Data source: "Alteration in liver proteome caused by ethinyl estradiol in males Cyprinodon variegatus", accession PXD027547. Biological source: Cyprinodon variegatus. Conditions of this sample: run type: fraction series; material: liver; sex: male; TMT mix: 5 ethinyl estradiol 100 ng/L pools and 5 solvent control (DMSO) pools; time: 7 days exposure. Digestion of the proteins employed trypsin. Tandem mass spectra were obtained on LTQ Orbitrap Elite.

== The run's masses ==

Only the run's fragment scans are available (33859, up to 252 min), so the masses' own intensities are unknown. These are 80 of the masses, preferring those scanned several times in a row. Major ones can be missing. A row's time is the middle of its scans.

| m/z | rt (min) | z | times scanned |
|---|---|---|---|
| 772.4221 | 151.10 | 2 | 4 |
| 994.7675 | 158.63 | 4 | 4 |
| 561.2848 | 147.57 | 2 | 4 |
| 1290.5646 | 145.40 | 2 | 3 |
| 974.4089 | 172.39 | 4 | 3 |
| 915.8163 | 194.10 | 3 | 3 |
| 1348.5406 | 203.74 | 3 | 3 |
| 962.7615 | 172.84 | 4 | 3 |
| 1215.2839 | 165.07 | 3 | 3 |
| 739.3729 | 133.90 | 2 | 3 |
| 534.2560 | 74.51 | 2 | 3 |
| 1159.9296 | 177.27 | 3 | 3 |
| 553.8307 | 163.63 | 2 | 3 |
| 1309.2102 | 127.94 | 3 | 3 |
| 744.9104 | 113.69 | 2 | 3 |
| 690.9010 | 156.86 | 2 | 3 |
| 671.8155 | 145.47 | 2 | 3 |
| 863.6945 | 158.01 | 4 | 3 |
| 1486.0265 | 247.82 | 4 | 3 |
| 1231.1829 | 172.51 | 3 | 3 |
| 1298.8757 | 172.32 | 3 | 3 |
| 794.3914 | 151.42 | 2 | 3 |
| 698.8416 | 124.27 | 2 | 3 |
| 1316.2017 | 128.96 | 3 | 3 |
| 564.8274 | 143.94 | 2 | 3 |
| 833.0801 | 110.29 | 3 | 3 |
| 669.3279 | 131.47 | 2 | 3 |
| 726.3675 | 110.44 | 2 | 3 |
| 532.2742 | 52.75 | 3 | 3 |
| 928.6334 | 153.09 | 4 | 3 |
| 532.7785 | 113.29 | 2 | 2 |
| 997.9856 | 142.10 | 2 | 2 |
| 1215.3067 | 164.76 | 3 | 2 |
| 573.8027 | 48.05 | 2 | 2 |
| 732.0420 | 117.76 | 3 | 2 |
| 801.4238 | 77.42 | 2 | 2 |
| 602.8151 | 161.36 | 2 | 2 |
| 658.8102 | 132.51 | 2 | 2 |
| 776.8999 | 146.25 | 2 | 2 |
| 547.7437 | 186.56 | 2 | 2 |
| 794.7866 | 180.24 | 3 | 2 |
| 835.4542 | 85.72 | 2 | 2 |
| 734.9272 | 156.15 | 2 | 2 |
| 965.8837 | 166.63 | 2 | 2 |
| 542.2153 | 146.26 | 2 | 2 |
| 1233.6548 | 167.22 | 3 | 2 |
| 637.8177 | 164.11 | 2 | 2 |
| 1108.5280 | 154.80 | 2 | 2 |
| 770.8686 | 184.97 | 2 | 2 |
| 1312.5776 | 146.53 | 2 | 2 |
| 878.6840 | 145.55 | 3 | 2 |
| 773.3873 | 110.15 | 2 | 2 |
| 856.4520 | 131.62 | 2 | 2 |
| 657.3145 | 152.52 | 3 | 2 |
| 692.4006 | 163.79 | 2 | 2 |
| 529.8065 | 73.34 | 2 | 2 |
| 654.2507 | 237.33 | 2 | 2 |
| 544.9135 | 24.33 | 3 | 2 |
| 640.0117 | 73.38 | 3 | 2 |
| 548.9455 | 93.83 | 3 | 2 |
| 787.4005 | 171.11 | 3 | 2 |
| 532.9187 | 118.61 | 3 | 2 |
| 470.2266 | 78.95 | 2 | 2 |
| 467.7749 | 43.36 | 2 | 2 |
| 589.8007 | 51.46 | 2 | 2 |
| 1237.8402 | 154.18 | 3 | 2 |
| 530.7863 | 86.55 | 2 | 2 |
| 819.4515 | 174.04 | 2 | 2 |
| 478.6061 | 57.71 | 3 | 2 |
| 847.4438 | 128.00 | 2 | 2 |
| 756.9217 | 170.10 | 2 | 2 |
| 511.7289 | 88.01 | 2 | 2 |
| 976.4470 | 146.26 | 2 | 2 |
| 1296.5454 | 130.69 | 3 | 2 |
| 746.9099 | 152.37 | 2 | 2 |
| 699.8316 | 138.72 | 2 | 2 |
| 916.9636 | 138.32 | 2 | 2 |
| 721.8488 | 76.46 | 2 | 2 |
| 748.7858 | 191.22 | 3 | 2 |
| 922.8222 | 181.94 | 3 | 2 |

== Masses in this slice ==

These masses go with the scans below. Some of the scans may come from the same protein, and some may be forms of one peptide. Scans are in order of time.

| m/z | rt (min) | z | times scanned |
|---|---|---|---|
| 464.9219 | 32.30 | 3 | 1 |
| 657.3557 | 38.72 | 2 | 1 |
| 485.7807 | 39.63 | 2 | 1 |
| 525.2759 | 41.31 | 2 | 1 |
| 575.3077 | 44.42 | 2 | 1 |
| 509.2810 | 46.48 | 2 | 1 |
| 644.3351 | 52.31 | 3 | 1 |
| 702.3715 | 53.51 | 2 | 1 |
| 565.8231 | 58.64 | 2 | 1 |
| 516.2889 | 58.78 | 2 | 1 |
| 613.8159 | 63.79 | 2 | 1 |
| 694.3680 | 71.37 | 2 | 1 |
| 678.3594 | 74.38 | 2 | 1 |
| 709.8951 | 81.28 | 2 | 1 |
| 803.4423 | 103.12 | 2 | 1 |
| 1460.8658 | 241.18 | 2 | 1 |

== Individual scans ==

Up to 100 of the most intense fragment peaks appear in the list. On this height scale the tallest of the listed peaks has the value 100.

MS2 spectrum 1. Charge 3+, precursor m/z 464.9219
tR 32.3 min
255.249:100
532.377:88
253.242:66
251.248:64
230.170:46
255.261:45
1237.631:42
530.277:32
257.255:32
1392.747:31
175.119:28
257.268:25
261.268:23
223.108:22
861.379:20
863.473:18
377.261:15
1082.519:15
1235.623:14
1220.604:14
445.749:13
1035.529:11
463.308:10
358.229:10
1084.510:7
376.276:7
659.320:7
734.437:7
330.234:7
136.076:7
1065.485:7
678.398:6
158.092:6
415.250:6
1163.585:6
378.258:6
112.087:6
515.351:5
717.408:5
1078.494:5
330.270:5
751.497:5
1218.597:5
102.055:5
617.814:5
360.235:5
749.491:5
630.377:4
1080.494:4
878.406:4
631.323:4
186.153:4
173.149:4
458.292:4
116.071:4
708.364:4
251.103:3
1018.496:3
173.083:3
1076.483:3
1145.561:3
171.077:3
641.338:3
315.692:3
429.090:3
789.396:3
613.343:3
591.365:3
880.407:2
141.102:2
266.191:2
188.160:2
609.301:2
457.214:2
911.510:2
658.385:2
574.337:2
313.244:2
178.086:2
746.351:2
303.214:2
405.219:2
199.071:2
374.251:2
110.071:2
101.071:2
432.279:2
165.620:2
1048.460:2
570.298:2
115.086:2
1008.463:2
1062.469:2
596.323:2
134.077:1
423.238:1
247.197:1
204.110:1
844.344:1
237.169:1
Fragment annotation: 175.119 = y1 | 532.377 = y2 | 734.437 = y4 | 863.473 = y5 | 1035.529 = y7 | 358.229 = b1 | 415.250 = b2 | 530.277 = b3 | 659.320 = b4 | 746.351 = b5 | 861.379 = b6 | 158.092 = y1-17 | 515.351 = y2-17 | 630.377 = y3-17 | 315.692 = y3-17^2+ | 717.408 = y4-17 | 423.238 = y5-18^2+ | 1018.496 = y7-17 | 844.344 = b6-17 | 330.234 = a1 | 631.323 = a4 | 1392.747 = precursor | 101.071 = immonium Q | 102.055 = immonium E | 112.087 = immonium R-17 | 230.170 = cleaved tag
Best match: (+229.16)-QGDESDK(+229.16)R
Conf.: 99%
From: Regulator of microtubule dynamics protein 2 (A0A3Q2CHB8)

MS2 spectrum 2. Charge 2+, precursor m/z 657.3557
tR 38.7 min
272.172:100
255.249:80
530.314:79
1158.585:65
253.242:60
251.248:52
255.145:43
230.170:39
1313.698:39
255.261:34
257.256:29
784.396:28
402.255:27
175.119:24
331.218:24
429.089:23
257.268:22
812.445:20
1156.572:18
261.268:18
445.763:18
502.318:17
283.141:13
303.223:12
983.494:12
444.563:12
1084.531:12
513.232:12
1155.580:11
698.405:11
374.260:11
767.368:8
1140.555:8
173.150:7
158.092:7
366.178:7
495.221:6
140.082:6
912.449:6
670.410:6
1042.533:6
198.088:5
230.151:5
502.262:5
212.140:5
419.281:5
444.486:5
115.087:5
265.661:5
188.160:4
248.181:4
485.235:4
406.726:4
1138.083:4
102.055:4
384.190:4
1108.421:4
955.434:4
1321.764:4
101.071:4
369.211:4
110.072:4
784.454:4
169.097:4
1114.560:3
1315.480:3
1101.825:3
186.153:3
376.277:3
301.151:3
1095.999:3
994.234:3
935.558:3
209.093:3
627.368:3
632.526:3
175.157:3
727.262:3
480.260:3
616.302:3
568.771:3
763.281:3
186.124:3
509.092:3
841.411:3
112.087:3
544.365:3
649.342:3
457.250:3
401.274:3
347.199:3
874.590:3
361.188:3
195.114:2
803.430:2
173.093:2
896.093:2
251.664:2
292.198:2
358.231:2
Fragment annotation: 175.119 = y1 | 272.172 = y2 | 502.262 = y4 | 616.302 = y5 | 784.396 = y7 | 912.449 = y8 | 983.494 = y9 | 331.218 = b1 | 402.255 = b2 | 530.314 = b3 | 627.368 = b4 | 698.405 = b5 | 812.445 = b6 | 1042.533 = b8 | 158.092 = y1-17 | 255.145 = y2-17 | 384.190 = y3-17 | 485.235 = y4-17 | 767.368 = y7-17 | 303.223 = a1 | 374.260 = a2 | 502.318 = a3 | 670.410 = a5 | 784.454 = a6 | 1313.698 = precursor | 283.141 = int PAN | 513.232 = int PANTE | 101.071 = immonium Q | 102.055 = immonium E | 112.087 = immonium R-17 | 230.170 = cleaved tag
Best match: (+229.16)-TAQPANTEPR
Conf.: 99%
From: Talin 1 (A0A3Q2DFV7)

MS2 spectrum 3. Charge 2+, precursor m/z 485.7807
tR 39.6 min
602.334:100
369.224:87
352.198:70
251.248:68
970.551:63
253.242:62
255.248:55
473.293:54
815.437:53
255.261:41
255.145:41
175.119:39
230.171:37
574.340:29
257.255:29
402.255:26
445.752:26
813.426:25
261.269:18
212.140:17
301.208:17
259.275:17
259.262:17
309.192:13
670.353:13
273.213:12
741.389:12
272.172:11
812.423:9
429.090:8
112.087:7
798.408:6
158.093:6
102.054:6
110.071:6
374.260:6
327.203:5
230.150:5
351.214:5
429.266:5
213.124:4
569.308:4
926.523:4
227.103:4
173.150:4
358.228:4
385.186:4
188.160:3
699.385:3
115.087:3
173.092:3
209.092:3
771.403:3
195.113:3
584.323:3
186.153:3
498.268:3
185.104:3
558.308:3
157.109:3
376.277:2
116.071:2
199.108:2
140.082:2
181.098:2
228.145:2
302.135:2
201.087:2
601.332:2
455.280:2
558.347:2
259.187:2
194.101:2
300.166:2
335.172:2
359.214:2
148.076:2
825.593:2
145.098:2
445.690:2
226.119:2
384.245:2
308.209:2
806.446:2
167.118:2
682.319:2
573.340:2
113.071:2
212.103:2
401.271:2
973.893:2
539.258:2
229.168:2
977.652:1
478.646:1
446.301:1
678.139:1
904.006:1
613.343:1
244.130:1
Fragment annotation: 175.119 = y1 | 272.172 = y2 | 369.224 = y3 | 498.268 = y4 | 569.308 = y5 | 670.353 = y6 | 301.208 = b1 | 402.255 = b2 | 473.293 = b3 | 602.334 = b4 | 699.385 = b5 | 157.109 = y1-18 | 158.093 = y1-17 | 255.145 = y2-17 | 351.214 = y3-18 | 352.198 = y3-17 | 384.245 = b2-18 | 455.280 = b3-18 | 584.323 = b4-18 | 273.213 = a1 | 374.260 = a2 | 574.340 = a4 | 970.551 = precursor | 302.135 = int TAE | 102.054 = immonium E | 112.087 = immonium R-17 | 230.171 = cleaved tag
Best match: (+229.16)-ATAEPPR
Conf.: 99%
From: L-lactate dehydrogenase (A0A3Q2GQM8)

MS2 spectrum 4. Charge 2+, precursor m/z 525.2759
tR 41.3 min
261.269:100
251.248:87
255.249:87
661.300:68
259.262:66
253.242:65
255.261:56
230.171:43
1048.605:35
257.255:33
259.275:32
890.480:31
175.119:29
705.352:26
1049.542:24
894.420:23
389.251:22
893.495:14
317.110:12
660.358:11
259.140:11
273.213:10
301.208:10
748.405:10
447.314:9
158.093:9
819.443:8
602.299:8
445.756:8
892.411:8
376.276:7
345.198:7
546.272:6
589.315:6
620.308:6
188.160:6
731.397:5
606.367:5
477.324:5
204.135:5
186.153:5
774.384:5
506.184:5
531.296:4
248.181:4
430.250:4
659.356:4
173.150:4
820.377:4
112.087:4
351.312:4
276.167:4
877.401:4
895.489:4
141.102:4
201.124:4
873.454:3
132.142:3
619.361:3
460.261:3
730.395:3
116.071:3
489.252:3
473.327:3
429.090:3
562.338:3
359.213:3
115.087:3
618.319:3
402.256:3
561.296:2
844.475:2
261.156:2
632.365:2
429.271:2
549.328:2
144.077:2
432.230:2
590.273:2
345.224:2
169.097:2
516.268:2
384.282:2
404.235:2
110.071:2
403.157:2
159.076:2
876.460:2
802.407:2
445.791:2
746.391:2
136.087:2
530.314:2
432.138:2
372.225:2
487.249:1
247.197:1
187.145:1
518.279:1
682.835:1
Fragment annotation: 175.119 = y1 | 276.167 = y2 | 389.251 = y3 | 561.296 = y5 | 618.319 = y6 | 705.352 = y7 | 345.198 = b1 | 432.230 = b2 | 489.252 = b3 | 546.272 = b4 | 661.300 = b5 | 774.384 = b6 | 158.093 = y1-17 | 259.140 = y2-17 | 372.225 = y3-17 | 487.249 = y4-17 | 404.235 = a2 | 518.279 = a4 | 746.391 = a6 | 516.268 = precursor-18^2+ | 1049.542 = precursor | 112.087 = immonium R-17 | 230.171 = cleaved tag
Best match: (+229.16)-DSGGDITR
Conf.: 99%
From: 4-hydroxy-2-oxoglutarate aldolase, mitochondrial (A0A3Q2CAN0)

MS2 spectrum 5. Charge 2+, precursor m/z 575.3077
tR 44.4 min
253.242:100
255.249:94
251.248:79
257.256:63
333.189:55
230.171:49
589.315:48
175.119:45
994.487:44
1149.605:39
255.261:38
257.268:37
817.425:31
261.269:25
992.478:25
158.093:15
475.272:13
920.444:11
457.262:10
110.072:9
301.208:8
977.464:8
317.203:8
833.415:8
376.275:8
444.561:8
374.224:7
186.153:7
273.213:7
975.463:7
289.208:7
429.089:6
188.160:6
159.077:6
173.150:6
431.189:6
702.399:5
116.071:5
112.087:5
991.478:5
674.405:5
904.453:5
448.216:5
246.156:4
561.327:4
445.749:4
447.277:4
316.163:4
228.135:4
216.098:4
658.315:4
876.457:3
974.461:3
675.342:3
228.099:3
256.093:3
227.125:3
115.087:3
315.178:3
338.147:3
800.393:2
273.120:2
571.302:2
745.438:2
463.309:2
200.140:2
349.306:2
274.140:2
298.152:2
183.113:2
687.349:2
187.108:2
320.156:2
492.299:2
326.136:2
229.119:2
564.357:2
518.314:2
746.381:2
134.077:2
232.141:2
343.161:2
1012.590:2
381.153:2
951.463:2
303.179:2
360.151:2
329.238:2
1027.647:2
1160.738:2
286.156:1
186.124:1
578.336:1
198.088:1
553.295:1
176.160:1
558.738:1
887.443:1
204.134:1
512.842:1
Fragment annotation: 175.119 = y1 | 246.156 = y2 | 333.189 = y3 | 448.216 = y4 | 675.342 = y6 | 833.415 = y8 | 317.203 = b1 | 374.224 = b2 | 475.272 = b3 | 589.315 = b4 | 702.399 = b5 | 817.425 = b6 | 904.453 = b7 | 158.093 = y1-17 | 315.178 = y3-18 | 316.163 = y3-17 | 431.189 = y4-17 | 216.098 = y4-17^2+ | 658.315 = y6-17 | 457.262 = b3-18 | 571.302 = b4-18 | 800.393 = b6-17 | 289.208 = a1 | 447.277 = a3 | 674.405 = a5 | 876.457 = a7 | 1149.605 = precursor | 273.120 = int GTN | 343.161 = int NLD | 112.087 = immonium R-17 | 230.171 = cleaved tag
Best match: (+229.16)-SGTNLDSAR
Conf.: 99%
From: L-lactate dehydrogenase (A0A3Q2GQM8)

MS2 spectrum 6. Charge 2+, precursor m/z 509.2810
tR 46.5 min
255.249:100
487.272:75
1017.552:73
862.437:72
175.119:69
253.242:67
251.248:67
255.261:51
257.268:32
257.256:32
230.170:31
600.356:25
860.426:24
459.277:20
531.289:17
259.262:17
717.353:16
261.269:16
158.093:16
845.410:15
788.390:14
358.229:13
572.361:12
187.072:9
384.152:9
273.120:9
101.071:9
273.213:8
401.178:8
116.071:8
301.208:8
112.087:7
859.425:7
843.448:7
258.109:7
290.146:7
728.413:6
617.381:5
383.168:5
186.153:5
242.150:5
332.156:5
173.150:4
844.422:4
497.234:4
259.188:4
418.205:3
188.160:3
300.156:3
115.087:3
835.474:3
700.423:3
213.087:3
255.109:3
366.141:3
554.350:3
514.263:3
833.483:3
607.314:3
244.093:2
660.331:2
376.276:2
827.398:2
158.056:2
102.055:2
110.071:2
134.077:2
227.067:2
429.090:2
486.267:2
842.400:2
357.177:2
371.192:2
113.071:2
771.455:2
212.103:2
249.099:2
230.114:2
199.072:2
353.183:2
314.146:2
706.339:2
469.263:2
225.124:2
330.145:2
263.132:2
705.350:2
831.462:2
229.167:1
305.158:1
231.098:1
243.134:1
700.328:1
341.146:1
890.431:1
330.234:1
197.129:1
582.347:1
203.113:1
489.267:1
Fragment annotation: 175.119 = y1 | 290.146 = y2 | 418.205 = y3 | 531.289 = y4 | 660.331 = y5 | 717.353 = y6 | 301.208 = b1 | 358.229 = b2 | 487.272 = b3 | 600.356 = b4 | 728.413 = b5 | 843.448 = b6 | 158.093 = y1-17 | 273.120 = y2-17 | 401.178 = y3-17 | 514.263 = y4-17 | 700.328 = y6-17 | 469.263 = b3-18 | 582.347 = b4-18 | 273.213 = a1 | 330.234 = a2 | 459.277 = a3 | 572.361 = a4 | 700.423 = a5 | 1017.552 = precursor | 300.156 = int GEL | 353.183 = int ELQ-18 | 357.177 = int LQD | 371.192 = int ELQ | 101.071 = immonium Q | 102.055 = immonium E | 112.087 = immonium R-17 | 230.170 = cleaved tag
Best match: (+229.16)-AGELQDR
Conf.: 95%
From: Mitochondrial amidoxime-reducing component 1-like (A0A3Q2DTL8)

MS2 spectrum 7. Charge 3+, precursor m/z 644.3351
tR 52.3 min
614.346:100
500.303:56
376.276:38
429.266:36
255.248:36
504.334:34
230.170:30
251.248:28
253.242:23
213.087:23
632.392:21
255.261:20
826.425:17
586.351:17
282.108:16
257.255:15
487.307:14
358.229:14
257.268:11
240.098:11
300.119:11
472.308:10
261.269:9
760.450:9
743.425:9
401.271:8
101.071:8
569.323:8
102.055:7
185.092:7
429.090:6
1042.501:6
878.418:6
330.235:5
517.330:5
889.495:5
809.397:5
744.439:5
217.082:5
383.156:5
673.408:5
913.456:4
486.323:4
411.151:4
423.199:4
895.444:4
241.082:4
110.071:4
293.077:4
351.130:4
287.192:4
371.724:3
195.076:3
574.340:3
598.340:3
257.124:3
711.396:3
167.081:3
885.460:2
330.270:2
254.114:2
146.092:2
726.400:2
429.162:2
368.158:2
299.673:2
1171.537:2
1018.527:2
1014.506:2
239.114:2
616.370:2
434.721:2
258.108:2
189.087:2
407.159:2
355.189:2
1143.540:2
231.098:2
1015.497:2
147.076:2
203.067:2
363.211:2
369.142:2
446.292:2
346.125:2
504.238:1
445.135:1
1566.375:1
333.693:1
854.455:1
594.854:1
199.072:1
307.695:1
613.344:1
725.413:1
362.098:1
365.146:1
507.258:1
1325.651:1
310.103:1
Fragment annotation: 376.276 = y1 | 504.334 = y2 | 632.392 = y3 | 760.450 = y4 | 889.495 = y5 | 1018.527 = y6 | 287.192 = b1 | 358.229 = b2 | 429.266 = b3 | 500.303 = b4 | 614.346 = b5 | 711.396 = b6 | 826.425 = b7 | 913.456 = b8 | 1042.501 = b9 | 1171.537 = b10 | 486.323 = y2-18 | 487.307 = y2-17 | 743.425 = y4-17 | 809.397 = b7-17 | 895.444 = b8-18 | 330.235 = a2 | 401.271 = a3 | 472.308 = a4 | 586.351 = a5 | 885.460 = a8 | 1014.506 = a9 | 1143.540 = a10 | 185.092 = int PD-28 | 189.087 = int SE-28 | 199.072 = int SE-18 | 203.067 = int DS | 213.087 = int PD | 217.082 = int SE | 240.098 = int EQ-18 | 257.124 = int QQ | 258.108 = int EQ | 282.108 = int PDS-18 | 300.119 = int PDS | 346.125 = int SEE | 429.162 = int PDSE | 101.071 = immonium Q | 102.055 = immonium E | 230.170 = cleaved tag
Best match: (+229.16)-GAAANPDSEEQQQK(+229.16)
Conf.: 99%
From: Talin 1 (A0A3Q2DFV7)

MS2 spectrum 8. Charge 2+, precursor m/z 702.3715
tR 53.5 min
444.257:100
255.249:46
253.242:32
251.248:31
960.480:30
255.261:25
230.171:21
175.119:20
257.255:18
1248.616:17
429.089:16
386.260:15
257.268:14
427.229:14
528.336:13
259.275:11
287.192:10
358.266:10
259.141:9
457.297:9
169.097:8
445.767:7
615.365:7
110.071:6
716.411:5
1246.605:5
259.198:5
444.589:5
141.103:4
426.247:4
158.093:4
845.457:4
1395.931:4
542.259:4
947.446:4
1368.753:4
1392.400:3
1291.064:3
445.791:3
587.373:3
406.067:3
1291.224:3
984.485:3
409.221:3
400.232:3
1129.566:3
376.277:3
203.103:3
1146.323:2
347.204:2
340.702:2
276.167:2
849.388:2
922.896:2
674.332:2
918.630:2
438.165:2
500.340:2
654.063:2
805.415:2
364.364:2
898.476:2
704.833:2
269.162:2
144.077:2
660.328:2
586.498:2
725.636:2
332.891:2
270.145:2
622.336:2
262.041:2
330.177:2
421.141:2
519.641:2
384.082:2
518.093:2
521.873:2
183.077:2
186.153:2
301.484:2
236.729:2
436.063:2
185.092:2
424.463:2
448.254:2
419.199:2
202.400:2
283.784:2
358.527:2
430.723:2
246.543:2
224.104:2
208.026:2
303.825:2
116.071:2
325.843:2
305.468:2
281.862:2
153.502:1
Fragment annotation: 175.119 = y1 | 276.167 = y2 | 347.204 = y3 | 444.257 = y4 | 947.446 = y9 | 287.192 = b1 | 386.260 = b2 | 457.297 = b3 | 528.336 = b4 | 615.365 = b5 | 716.411 = b6 | 845.457 = b7 | 960.480 = b8 | 158.093 = y1-17 | 259.141 = y2-17 | 330.177 = y3-17 | 426.247 = y4-18 | 427.229 = y4-17 | 542.259 = y5-17 | 259.198 = a1 | 358.266 = a2 | 500.340 = a4 | 587.373 = a5 | 141.103 = int PA-28 | 169.097 = int PA | 270.145 = int PAT | 230.171 = cleaved tag
Best match: (+229.16)-GVAASTEDPATR
Conf.: 99%
From: Talin 1 (A0A3Q2DFV7)

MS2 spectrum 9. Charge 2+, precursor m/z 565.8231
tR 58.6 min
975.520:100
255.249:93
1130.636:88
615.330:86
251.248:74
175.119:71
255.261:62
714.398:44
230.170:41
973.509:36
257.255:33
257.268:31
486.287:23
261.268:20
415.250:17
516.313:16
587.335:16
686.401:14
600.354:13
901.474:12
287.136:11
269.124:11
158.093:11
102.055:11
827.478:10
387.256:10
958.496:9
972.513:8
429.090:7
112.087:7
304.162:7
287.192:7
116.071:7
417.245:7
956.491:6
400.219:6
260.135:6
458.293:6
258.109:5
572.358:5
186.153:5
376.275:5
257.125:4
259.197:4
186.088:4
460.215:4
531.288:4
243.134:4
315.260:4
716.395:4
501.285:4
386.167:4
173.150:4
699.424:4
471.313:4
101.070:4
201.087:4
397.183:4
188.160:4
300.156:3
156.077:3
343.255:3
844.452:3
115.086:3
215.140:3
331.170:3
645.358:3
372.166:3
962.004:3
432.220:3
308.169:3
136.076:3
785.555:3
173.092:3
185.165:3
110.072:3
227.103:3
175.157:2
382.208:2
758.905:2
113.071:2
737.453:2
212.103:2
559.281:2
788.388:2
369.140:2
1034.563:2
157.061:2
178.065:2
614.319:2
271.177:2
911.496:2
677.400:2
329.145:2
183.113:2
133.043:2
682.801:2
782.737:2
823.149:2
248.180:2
Fragment annotation: 175.119 = y1 | 304.162 = y2 | 417.245 = y3 | 516.313 = y4 | 645.358 = y5 | 716.395 = y6 | 844.452 = y7 | 287.192 = b1 | 415.250 = b2 | 486.287 = b3 | 615.330 = b4 | 714.398 = b5 | 827.478 = b6 | 158.093 = y1-17 | 287.136 = y2-17 | 400.219 = y3-17 | 259.197 = a1 | 387.256 = a2 | 458.293 = a3 | 587.335 = a4 | 686.401 = a5 | 1130.636 = precursor | 300.156 = int AEV | 329.145 = int QAE | 101.070 = immonium Q | 102.055 = immonium E | 112.087 = immonium R-17 | 230.170 = cleaved tag
Best match: (+229.16)-GQAEVLER
Conf.: 95%
From: Regulator of microtubule dynamics protein 2 (A0A3Q2CHB8)

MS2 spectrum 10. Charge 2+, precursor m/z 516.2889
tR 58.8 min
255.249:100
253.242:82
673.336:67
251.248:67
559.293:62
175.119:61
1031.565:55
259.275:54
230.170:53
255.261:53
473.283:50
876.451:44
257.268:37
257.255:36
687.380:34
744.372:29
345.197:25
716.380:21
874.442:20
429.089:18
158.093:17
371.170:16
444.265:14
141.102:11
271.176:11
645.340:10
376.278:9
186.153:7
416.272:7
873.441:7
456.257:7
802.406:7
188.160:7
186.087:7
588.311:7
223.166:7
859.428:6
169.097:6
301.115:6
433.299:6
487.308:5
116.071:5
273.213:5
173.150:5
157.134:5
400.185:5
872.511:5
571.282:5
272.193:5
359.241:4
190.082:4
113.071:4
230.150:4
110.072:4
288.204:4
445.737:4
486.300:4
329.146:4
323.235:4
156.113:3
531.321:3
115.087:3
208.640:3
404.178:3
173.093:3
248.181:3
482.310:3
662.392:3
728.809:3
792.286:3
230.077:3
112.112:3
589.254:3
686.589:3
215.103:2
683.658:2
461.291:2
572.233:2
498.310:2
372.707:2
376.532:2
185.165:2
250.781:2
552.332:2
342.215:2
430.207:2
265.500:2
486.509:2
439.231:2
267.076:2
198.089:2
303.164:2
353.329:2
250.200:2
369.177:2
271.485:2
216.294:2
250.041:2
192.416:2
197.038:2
Fragment annotation: 175.119 = y1 | 288.204 = y2 | 359.241 = y3 | 473.283 = y4 | 588.311 = y5 | 687.380 = y6 | 345.197 = b1 | 444.265 = b2 | 559.293 = b3 | 673.336 = b4 | 744.372 = b5 | 158.093 = y1-17 | 271.176 = y2-17 | 342.215 = y3-17 | 456.257 = y4-17 | 571.282 = y5-17 | 416.272 = a2 | 645.340 = a4 | 716.380 = a5 | 1031.565 = precursor | 301.115 = int DNA | 329.146 = int VDN | 400.185 = int VDNA | 230.170 = cleaved tag
Best match: (+229.16)-DVDNAIR
Conf.: 99%
From: Talin 1 (A0A3Q2DFV7)

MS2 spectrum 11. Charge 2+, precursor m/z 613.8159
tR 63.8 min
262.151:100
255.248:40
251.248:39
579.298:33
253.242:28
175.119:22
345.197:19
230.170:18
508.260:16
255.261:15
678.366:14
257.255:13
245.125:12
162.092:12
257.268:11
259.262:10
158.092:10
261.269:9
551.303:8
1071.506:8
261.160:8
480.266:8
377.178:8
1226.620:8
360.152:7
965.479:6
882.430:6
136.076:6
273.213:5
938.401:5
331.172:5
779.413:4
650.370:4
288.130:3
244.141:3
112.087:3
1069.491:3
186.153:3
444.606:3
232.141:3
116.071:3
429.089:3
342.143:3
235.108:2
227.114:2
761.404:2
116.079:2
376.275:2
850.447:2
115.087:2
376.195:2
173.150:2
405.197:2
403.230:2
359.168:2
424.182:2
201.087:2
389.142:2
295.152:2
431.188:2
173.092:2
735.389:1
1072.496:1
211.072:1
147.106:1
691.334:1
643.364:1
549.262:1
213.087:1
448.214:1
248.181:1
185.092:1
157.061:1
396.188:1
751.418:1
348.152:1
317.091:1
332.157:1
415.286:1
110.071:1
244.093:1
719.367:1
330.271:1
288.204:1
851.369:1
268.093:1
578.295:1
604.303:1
Fragment annotation: 175.119 = y1 | 262.151 = y2 | 377.178 = y3 | 448.214 = y4 | 549.262 = y5 | 719.367 = y7 | 882.430 = y8 | 345.197 = b1 | 508.260 = b2 | 579.298 = b3 | 678.366 = b4 | 779.413 = b5 | 850.447 = b6 | 965.479 = b7 | 158.092 = y1-17 | 244.141 = y2-18 | 245.125 = y2-17 | 359.168 = y3-18 | 360.152 = y3-17 | 431.188 = y4-17 | 761.404 = b5-18 | 480.266 = a2 | 551.303 = a3 | 650.370 = a4 | 751.418 = a5 | 1226.620 = precursor | 173.092 = int TA | 235.108 = int YA | 112.087 = immonium R-17 | 136.076 = immonium Y | 230.170 = cleaved tag
Best match: (+229.16)-DYAVTAN(+0.98)SR
Conf.: 99%
From: L-lactate dehydrogenase (A0A3Q2GQM8)

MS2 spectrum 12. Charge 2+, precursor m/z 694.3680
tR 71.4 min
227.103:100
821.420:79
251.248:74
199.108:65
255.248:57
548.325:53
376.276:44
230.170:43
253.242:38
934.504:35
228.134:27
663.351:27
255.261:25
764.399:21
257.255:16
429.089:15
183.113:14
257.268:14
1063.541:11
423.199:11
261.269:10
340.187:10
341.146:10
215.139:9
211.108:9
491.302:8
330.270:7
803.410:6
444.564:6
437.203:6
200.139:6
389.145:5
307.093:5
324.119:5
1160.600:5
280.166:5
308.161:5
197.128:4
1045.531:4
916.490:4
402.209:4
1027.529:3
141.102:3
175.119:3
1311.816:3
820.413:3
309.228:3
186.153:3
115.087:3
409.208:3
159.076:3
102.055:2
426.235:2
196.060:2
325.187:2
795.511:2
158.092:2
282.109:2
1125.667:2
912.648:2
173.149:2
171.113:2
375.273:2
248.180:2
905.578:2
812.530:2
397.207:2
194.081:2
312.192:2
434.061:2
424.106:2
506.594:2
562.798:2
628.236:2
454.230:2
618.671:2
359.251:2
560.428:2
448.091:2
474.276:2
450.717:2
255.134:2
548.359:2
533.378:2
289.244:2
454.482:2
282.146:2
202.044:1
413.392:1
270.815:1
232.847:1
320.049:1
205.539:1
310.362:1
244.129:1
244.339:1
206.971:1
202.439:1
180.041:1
Fragment annotation: 376.276 = y1 | 491.302 = y2 | 548.325 = y3 | 663.351 = y4 | 764.399 = y5 | 821.420 = y6 | 934.504 = y7 | 1063.541 = y8 | 1160.600 = y9 | 228.134 = b2 | 325.187 = b3 | 454.230 = b4 | 359.251 = y1-17 | 474.276 = y2-17 | 803.410 = y6-18 | 402.209 = y6-18^2+ | 916.490 = y7-18 | 1045.531 = y8-18 | 211.108 = b2-17 | 308.161 = b3-17 | 437.203 = b4-17 | 200.139 = a2 | 426.235 = a4 | 340.187 = int PEI | 341.146 = int NPE | 397.207 = int PEIG | 102.055 = immonium E | 230.170 = cleaved tag
Best match: LNPEIGTDGDK(+229.16)
Conf.: 99%
From: L-lactate dehydrogenase (A0A3Q2GQM8)

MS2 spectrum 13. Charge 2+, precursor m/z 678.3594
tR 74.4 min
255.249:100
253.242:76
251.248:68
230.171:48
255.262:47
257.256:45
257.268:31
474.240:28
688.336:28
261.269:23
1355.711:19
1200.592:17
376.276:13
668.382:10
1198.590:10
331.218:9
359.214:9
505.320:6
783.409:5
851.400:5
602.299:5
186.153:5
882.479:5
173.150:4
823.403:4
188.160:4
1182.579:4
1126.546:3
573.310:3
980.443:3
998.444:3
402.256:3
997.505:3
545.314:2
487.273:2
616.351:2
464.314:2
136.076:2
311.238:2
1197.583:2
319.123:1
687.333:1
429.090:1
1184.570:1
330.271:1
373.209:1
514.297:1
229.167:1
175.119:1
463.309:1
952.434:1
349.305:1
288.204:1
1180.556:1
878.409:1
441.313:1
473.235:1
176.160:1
Fragment annotation: 376.276 = y1 | 505.320 = y2 | 668.382 = y3 | 783.409 = y4 | 882.479 = y5 | 997.505 = y6 | 359.214 = b1 | 474.240 = b2 | 573.310 = b3 | 688.336 = b4 | 851.400 = b5 | 980.443 = b6 | 331.218 = a1 | 545.314 = a3 | 823.403 = a5 | 1355.711 = precursor | 136.076 = immonium Y | 230.171 = cleaved tag
Best match: (+229.16)-EDVDYEK(+229.16)
Conf.: 99%
From: 4-hydroxy-2-oxoglutarate aldolase, mitochondrial (A0A3Q2CAN0)

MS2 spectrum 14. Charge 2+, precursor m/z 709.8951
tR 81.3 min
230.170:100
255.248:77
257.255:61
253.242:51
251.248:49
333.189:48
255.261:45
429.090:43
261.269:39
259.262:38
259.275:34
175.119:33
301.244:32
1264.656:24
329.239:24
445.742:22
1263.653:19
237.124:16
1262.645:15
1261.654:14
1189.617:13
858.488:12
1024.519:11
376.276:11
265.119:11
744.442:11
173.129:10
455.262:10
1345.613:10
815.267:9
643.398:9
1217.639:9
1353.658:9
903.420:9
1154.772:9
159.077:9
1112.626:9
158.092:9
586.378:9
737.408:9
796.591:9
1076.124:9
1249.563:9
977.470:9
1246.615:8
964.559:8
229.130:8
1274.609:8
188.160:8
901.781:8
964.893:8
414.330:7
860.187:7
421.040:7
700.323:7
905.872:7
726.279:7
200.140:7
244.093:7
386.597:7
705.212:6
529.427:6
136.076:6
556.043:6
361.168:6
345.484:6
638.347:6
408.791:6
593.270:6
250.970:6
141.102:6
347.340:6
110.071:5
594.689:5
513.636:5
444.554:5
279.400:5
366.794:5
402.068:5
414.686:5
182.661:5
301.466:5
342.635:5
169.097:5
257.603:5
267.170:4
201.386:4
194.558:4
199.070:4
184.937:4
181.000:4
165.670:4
Relative to scan 5, the neutral mass is about 269.17 Da heavier. Shared peaks include that scan's y1 and y3. Shifted by that mass: scan 5's b1 to 586.378 (b4 here), b2 to 643.398 (b5 here), b3 to 744.442 (b6 here), b4 to 858.488 (b7 here).
Fragment annotation: 175.119 = y1 | 333.189 = y3 | 977.470 = y10 | 329.239 = b1 | 586.378 = b4 | 643.398 = b5 | 744.442 = b6 | 858.488 = b7 | 158.092 = y1-17 | 229.130 = y2-17 | 903.420 = y9-17 | 301.244 = a1 | 414.330 = a2 | 230.170 = cleaved tag
Best match: (+229.16)-VIGSGTNLDSAR
Conf.: 99%
From: L-lactate dehydrogenase (A0A3Q2GQM8)

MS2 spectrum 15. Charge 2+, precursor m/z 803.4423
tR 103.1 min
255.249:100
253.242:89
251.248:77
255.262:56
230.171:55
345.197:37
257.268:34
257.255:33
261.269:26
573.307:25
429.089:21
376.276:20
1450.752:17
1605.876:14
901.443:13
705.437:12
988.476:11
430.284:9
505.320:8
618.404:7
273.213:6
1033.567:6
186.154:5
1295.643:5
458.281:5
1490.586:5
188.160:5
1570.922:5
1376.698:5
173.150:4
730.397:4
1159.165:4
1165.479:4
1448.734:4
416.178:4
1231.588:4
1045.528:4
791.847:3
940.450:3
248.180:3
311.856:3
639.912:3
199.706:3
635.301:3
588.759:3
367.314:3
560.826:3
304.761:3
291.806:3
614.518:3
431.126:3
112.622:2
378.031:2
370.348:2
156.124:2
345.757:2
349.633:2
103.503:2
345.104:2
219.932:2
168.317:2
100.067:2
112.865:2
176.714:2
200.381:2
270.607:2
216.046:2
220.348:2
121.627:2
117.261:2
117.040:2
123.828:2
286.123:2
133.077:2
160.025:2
Fragment annotation: 376.276 = y1 | 505.320 = y2 | 618.404 = y3 | 705.437 = y4 | 1033.567 = y8 | 345.197 = b1 | 458.281 = b2 | 573.307 = b3 | 901.443 = b7 | 988.476 = b8 | 430.284 = a2 | 1605.876 = precursor | 230.171 = cleaved tag
Best match: (+229.16)-DIDGGDVSLEK(+229.16)
Conf.: 99%
From: phospholipid-hydroperoxide glutathione peroxidase (A0A3Q2DD15)

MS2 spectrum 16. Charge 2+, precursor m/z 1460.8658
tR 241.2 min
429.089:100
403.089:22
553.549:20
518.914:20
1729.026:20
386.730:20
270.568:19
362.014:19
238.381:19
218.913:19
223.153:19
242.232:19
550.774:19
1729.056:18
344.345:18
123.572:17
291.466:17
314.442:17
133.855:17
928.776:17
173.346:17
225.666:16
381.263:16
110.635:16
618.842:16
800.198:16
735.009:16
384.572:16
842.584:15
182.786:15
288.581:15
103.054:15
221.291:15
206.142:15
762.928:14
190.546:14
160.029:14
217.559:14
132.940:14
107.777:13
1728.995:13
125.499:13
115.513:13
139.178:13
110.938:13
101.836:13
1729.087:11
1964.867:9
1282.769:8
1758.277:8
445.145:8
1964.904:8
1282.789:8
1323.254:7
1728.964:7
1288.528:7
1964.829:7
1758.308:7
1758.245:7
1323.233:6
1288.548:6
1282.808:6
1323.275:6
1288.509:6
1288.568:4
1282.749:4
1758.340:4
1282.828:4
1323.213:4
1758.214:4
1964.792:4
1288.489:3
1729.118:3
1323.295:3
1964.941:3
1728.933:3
Fragment annotation: no ion series assigned
Best match: unassigned

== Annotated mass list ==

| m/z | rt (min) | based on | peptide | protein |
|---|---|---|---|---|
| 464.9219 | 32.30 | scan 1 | (+229.16)-QGDESDK(+229.16)R | Regulator of microtubule dynamics protein 2 (A0A3Q2CHB8) |
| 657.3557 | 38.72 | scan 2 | (+229.16)-TAQPANTEPR | Talin 1 (A0A3Q2DFV7) |
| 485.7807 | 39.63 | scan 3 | (+229.16)-ATAEPPR | L-lactate dehydrogenase (A0A3Q2GQM8) |
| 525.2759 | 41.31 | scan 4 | (+229.16)-DSGGDITR | 4-hydroxy-2-oxoglutarate aldolase, mitochondrial (A0A3Q2CAN0) |
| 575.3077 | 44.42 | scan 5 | (+229.16)-SGTNLDSAR | L-lactate dehydrogenase (A0A3Q2GQM8) |
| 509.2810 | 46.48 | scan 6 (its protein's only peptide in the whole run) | (+229.16)-AGELQDR | Mitochondrial amidoxime-reducing component 1-like (A0A3Q2DTL8) (rests on one peptide) |
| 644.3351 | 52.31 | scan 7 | (+229.16)-GAAANPDSEEQQQK(+229.16) | Talin 1 (A0A3Q2DFV7) |
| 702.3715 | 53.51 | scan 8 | (+229.16)-GVAASTEDPATR | Talin 1 (A0A3Q2DFV7) |
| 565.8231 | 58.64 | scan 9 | (+229.16)-GQAEVLER | Regulator of microtubule dynamics protein 2 (A0A3Q2CHB8) |
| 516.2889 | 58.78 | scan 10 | (+229.16)-DVDNAIR | Talin 1 (A0A3Q2DFV7) |
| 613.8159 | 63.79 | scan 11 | (+229.16)-DYAVTAN(+0.98)SR | L-lactate dehydrogenase (A0A3Q2GQM8) |
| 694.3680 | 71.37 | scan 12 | LNPEIGTDGDK(+229.16) | L-lactate dehydrogenase (A0A3Q2GQM8) |
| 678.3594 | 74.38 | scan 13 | (+229.16)-EDVDYEK(+229.16) | 4-hydroxy-2-oxoglutarate aldolase, mitochondrial (A0A3Q2CAN0) |
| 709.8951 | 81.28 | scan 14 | (+229.16)-VIGSGTNLDSAR | L-lactate dehydrogenase (A0A3Q2GQM8) |
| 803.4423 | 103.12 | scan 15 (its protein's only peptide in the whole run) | (+229.16)-DIDGGDVSLEK(+229.16) | phospholipid-hydroperoxide glutathione peroxidase (A0A3Q2DD15) (rests on one peptide) |
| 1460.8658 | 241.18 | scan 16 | unlabelled | - |

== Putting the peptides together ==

- Scans 1 and 9: 2 peptides of Regulator of microtubule dynamics protein 2 (A0A3Q2CHB8). These scans cover residues 97-104 and 220-227 of its 438 residues.
- Scans 2, 7, 8 and 10: 4 peptides of Talin 1 (A0A3Q2DFV7). These scans cover residues 550-559, 801-814, 1061-1072 and 1132-1138 of its 2232 residues.
- Scans 3, 5, 11, 12 and 14: 5 peptides of L-lactate dehydrogenase (A0A3Q2GQM8). These scans cover residues 15-21, 83-91, 159-170 and 215-225 of its 334 residues.
- Scans 4 and 13: 2 peptides of 4-hydroxy-2-oxoglutarate aldolase, mitochondrial (A0A3Q2CAN0). These scans cover residues 52-58 and 191-198 of its 321 residues.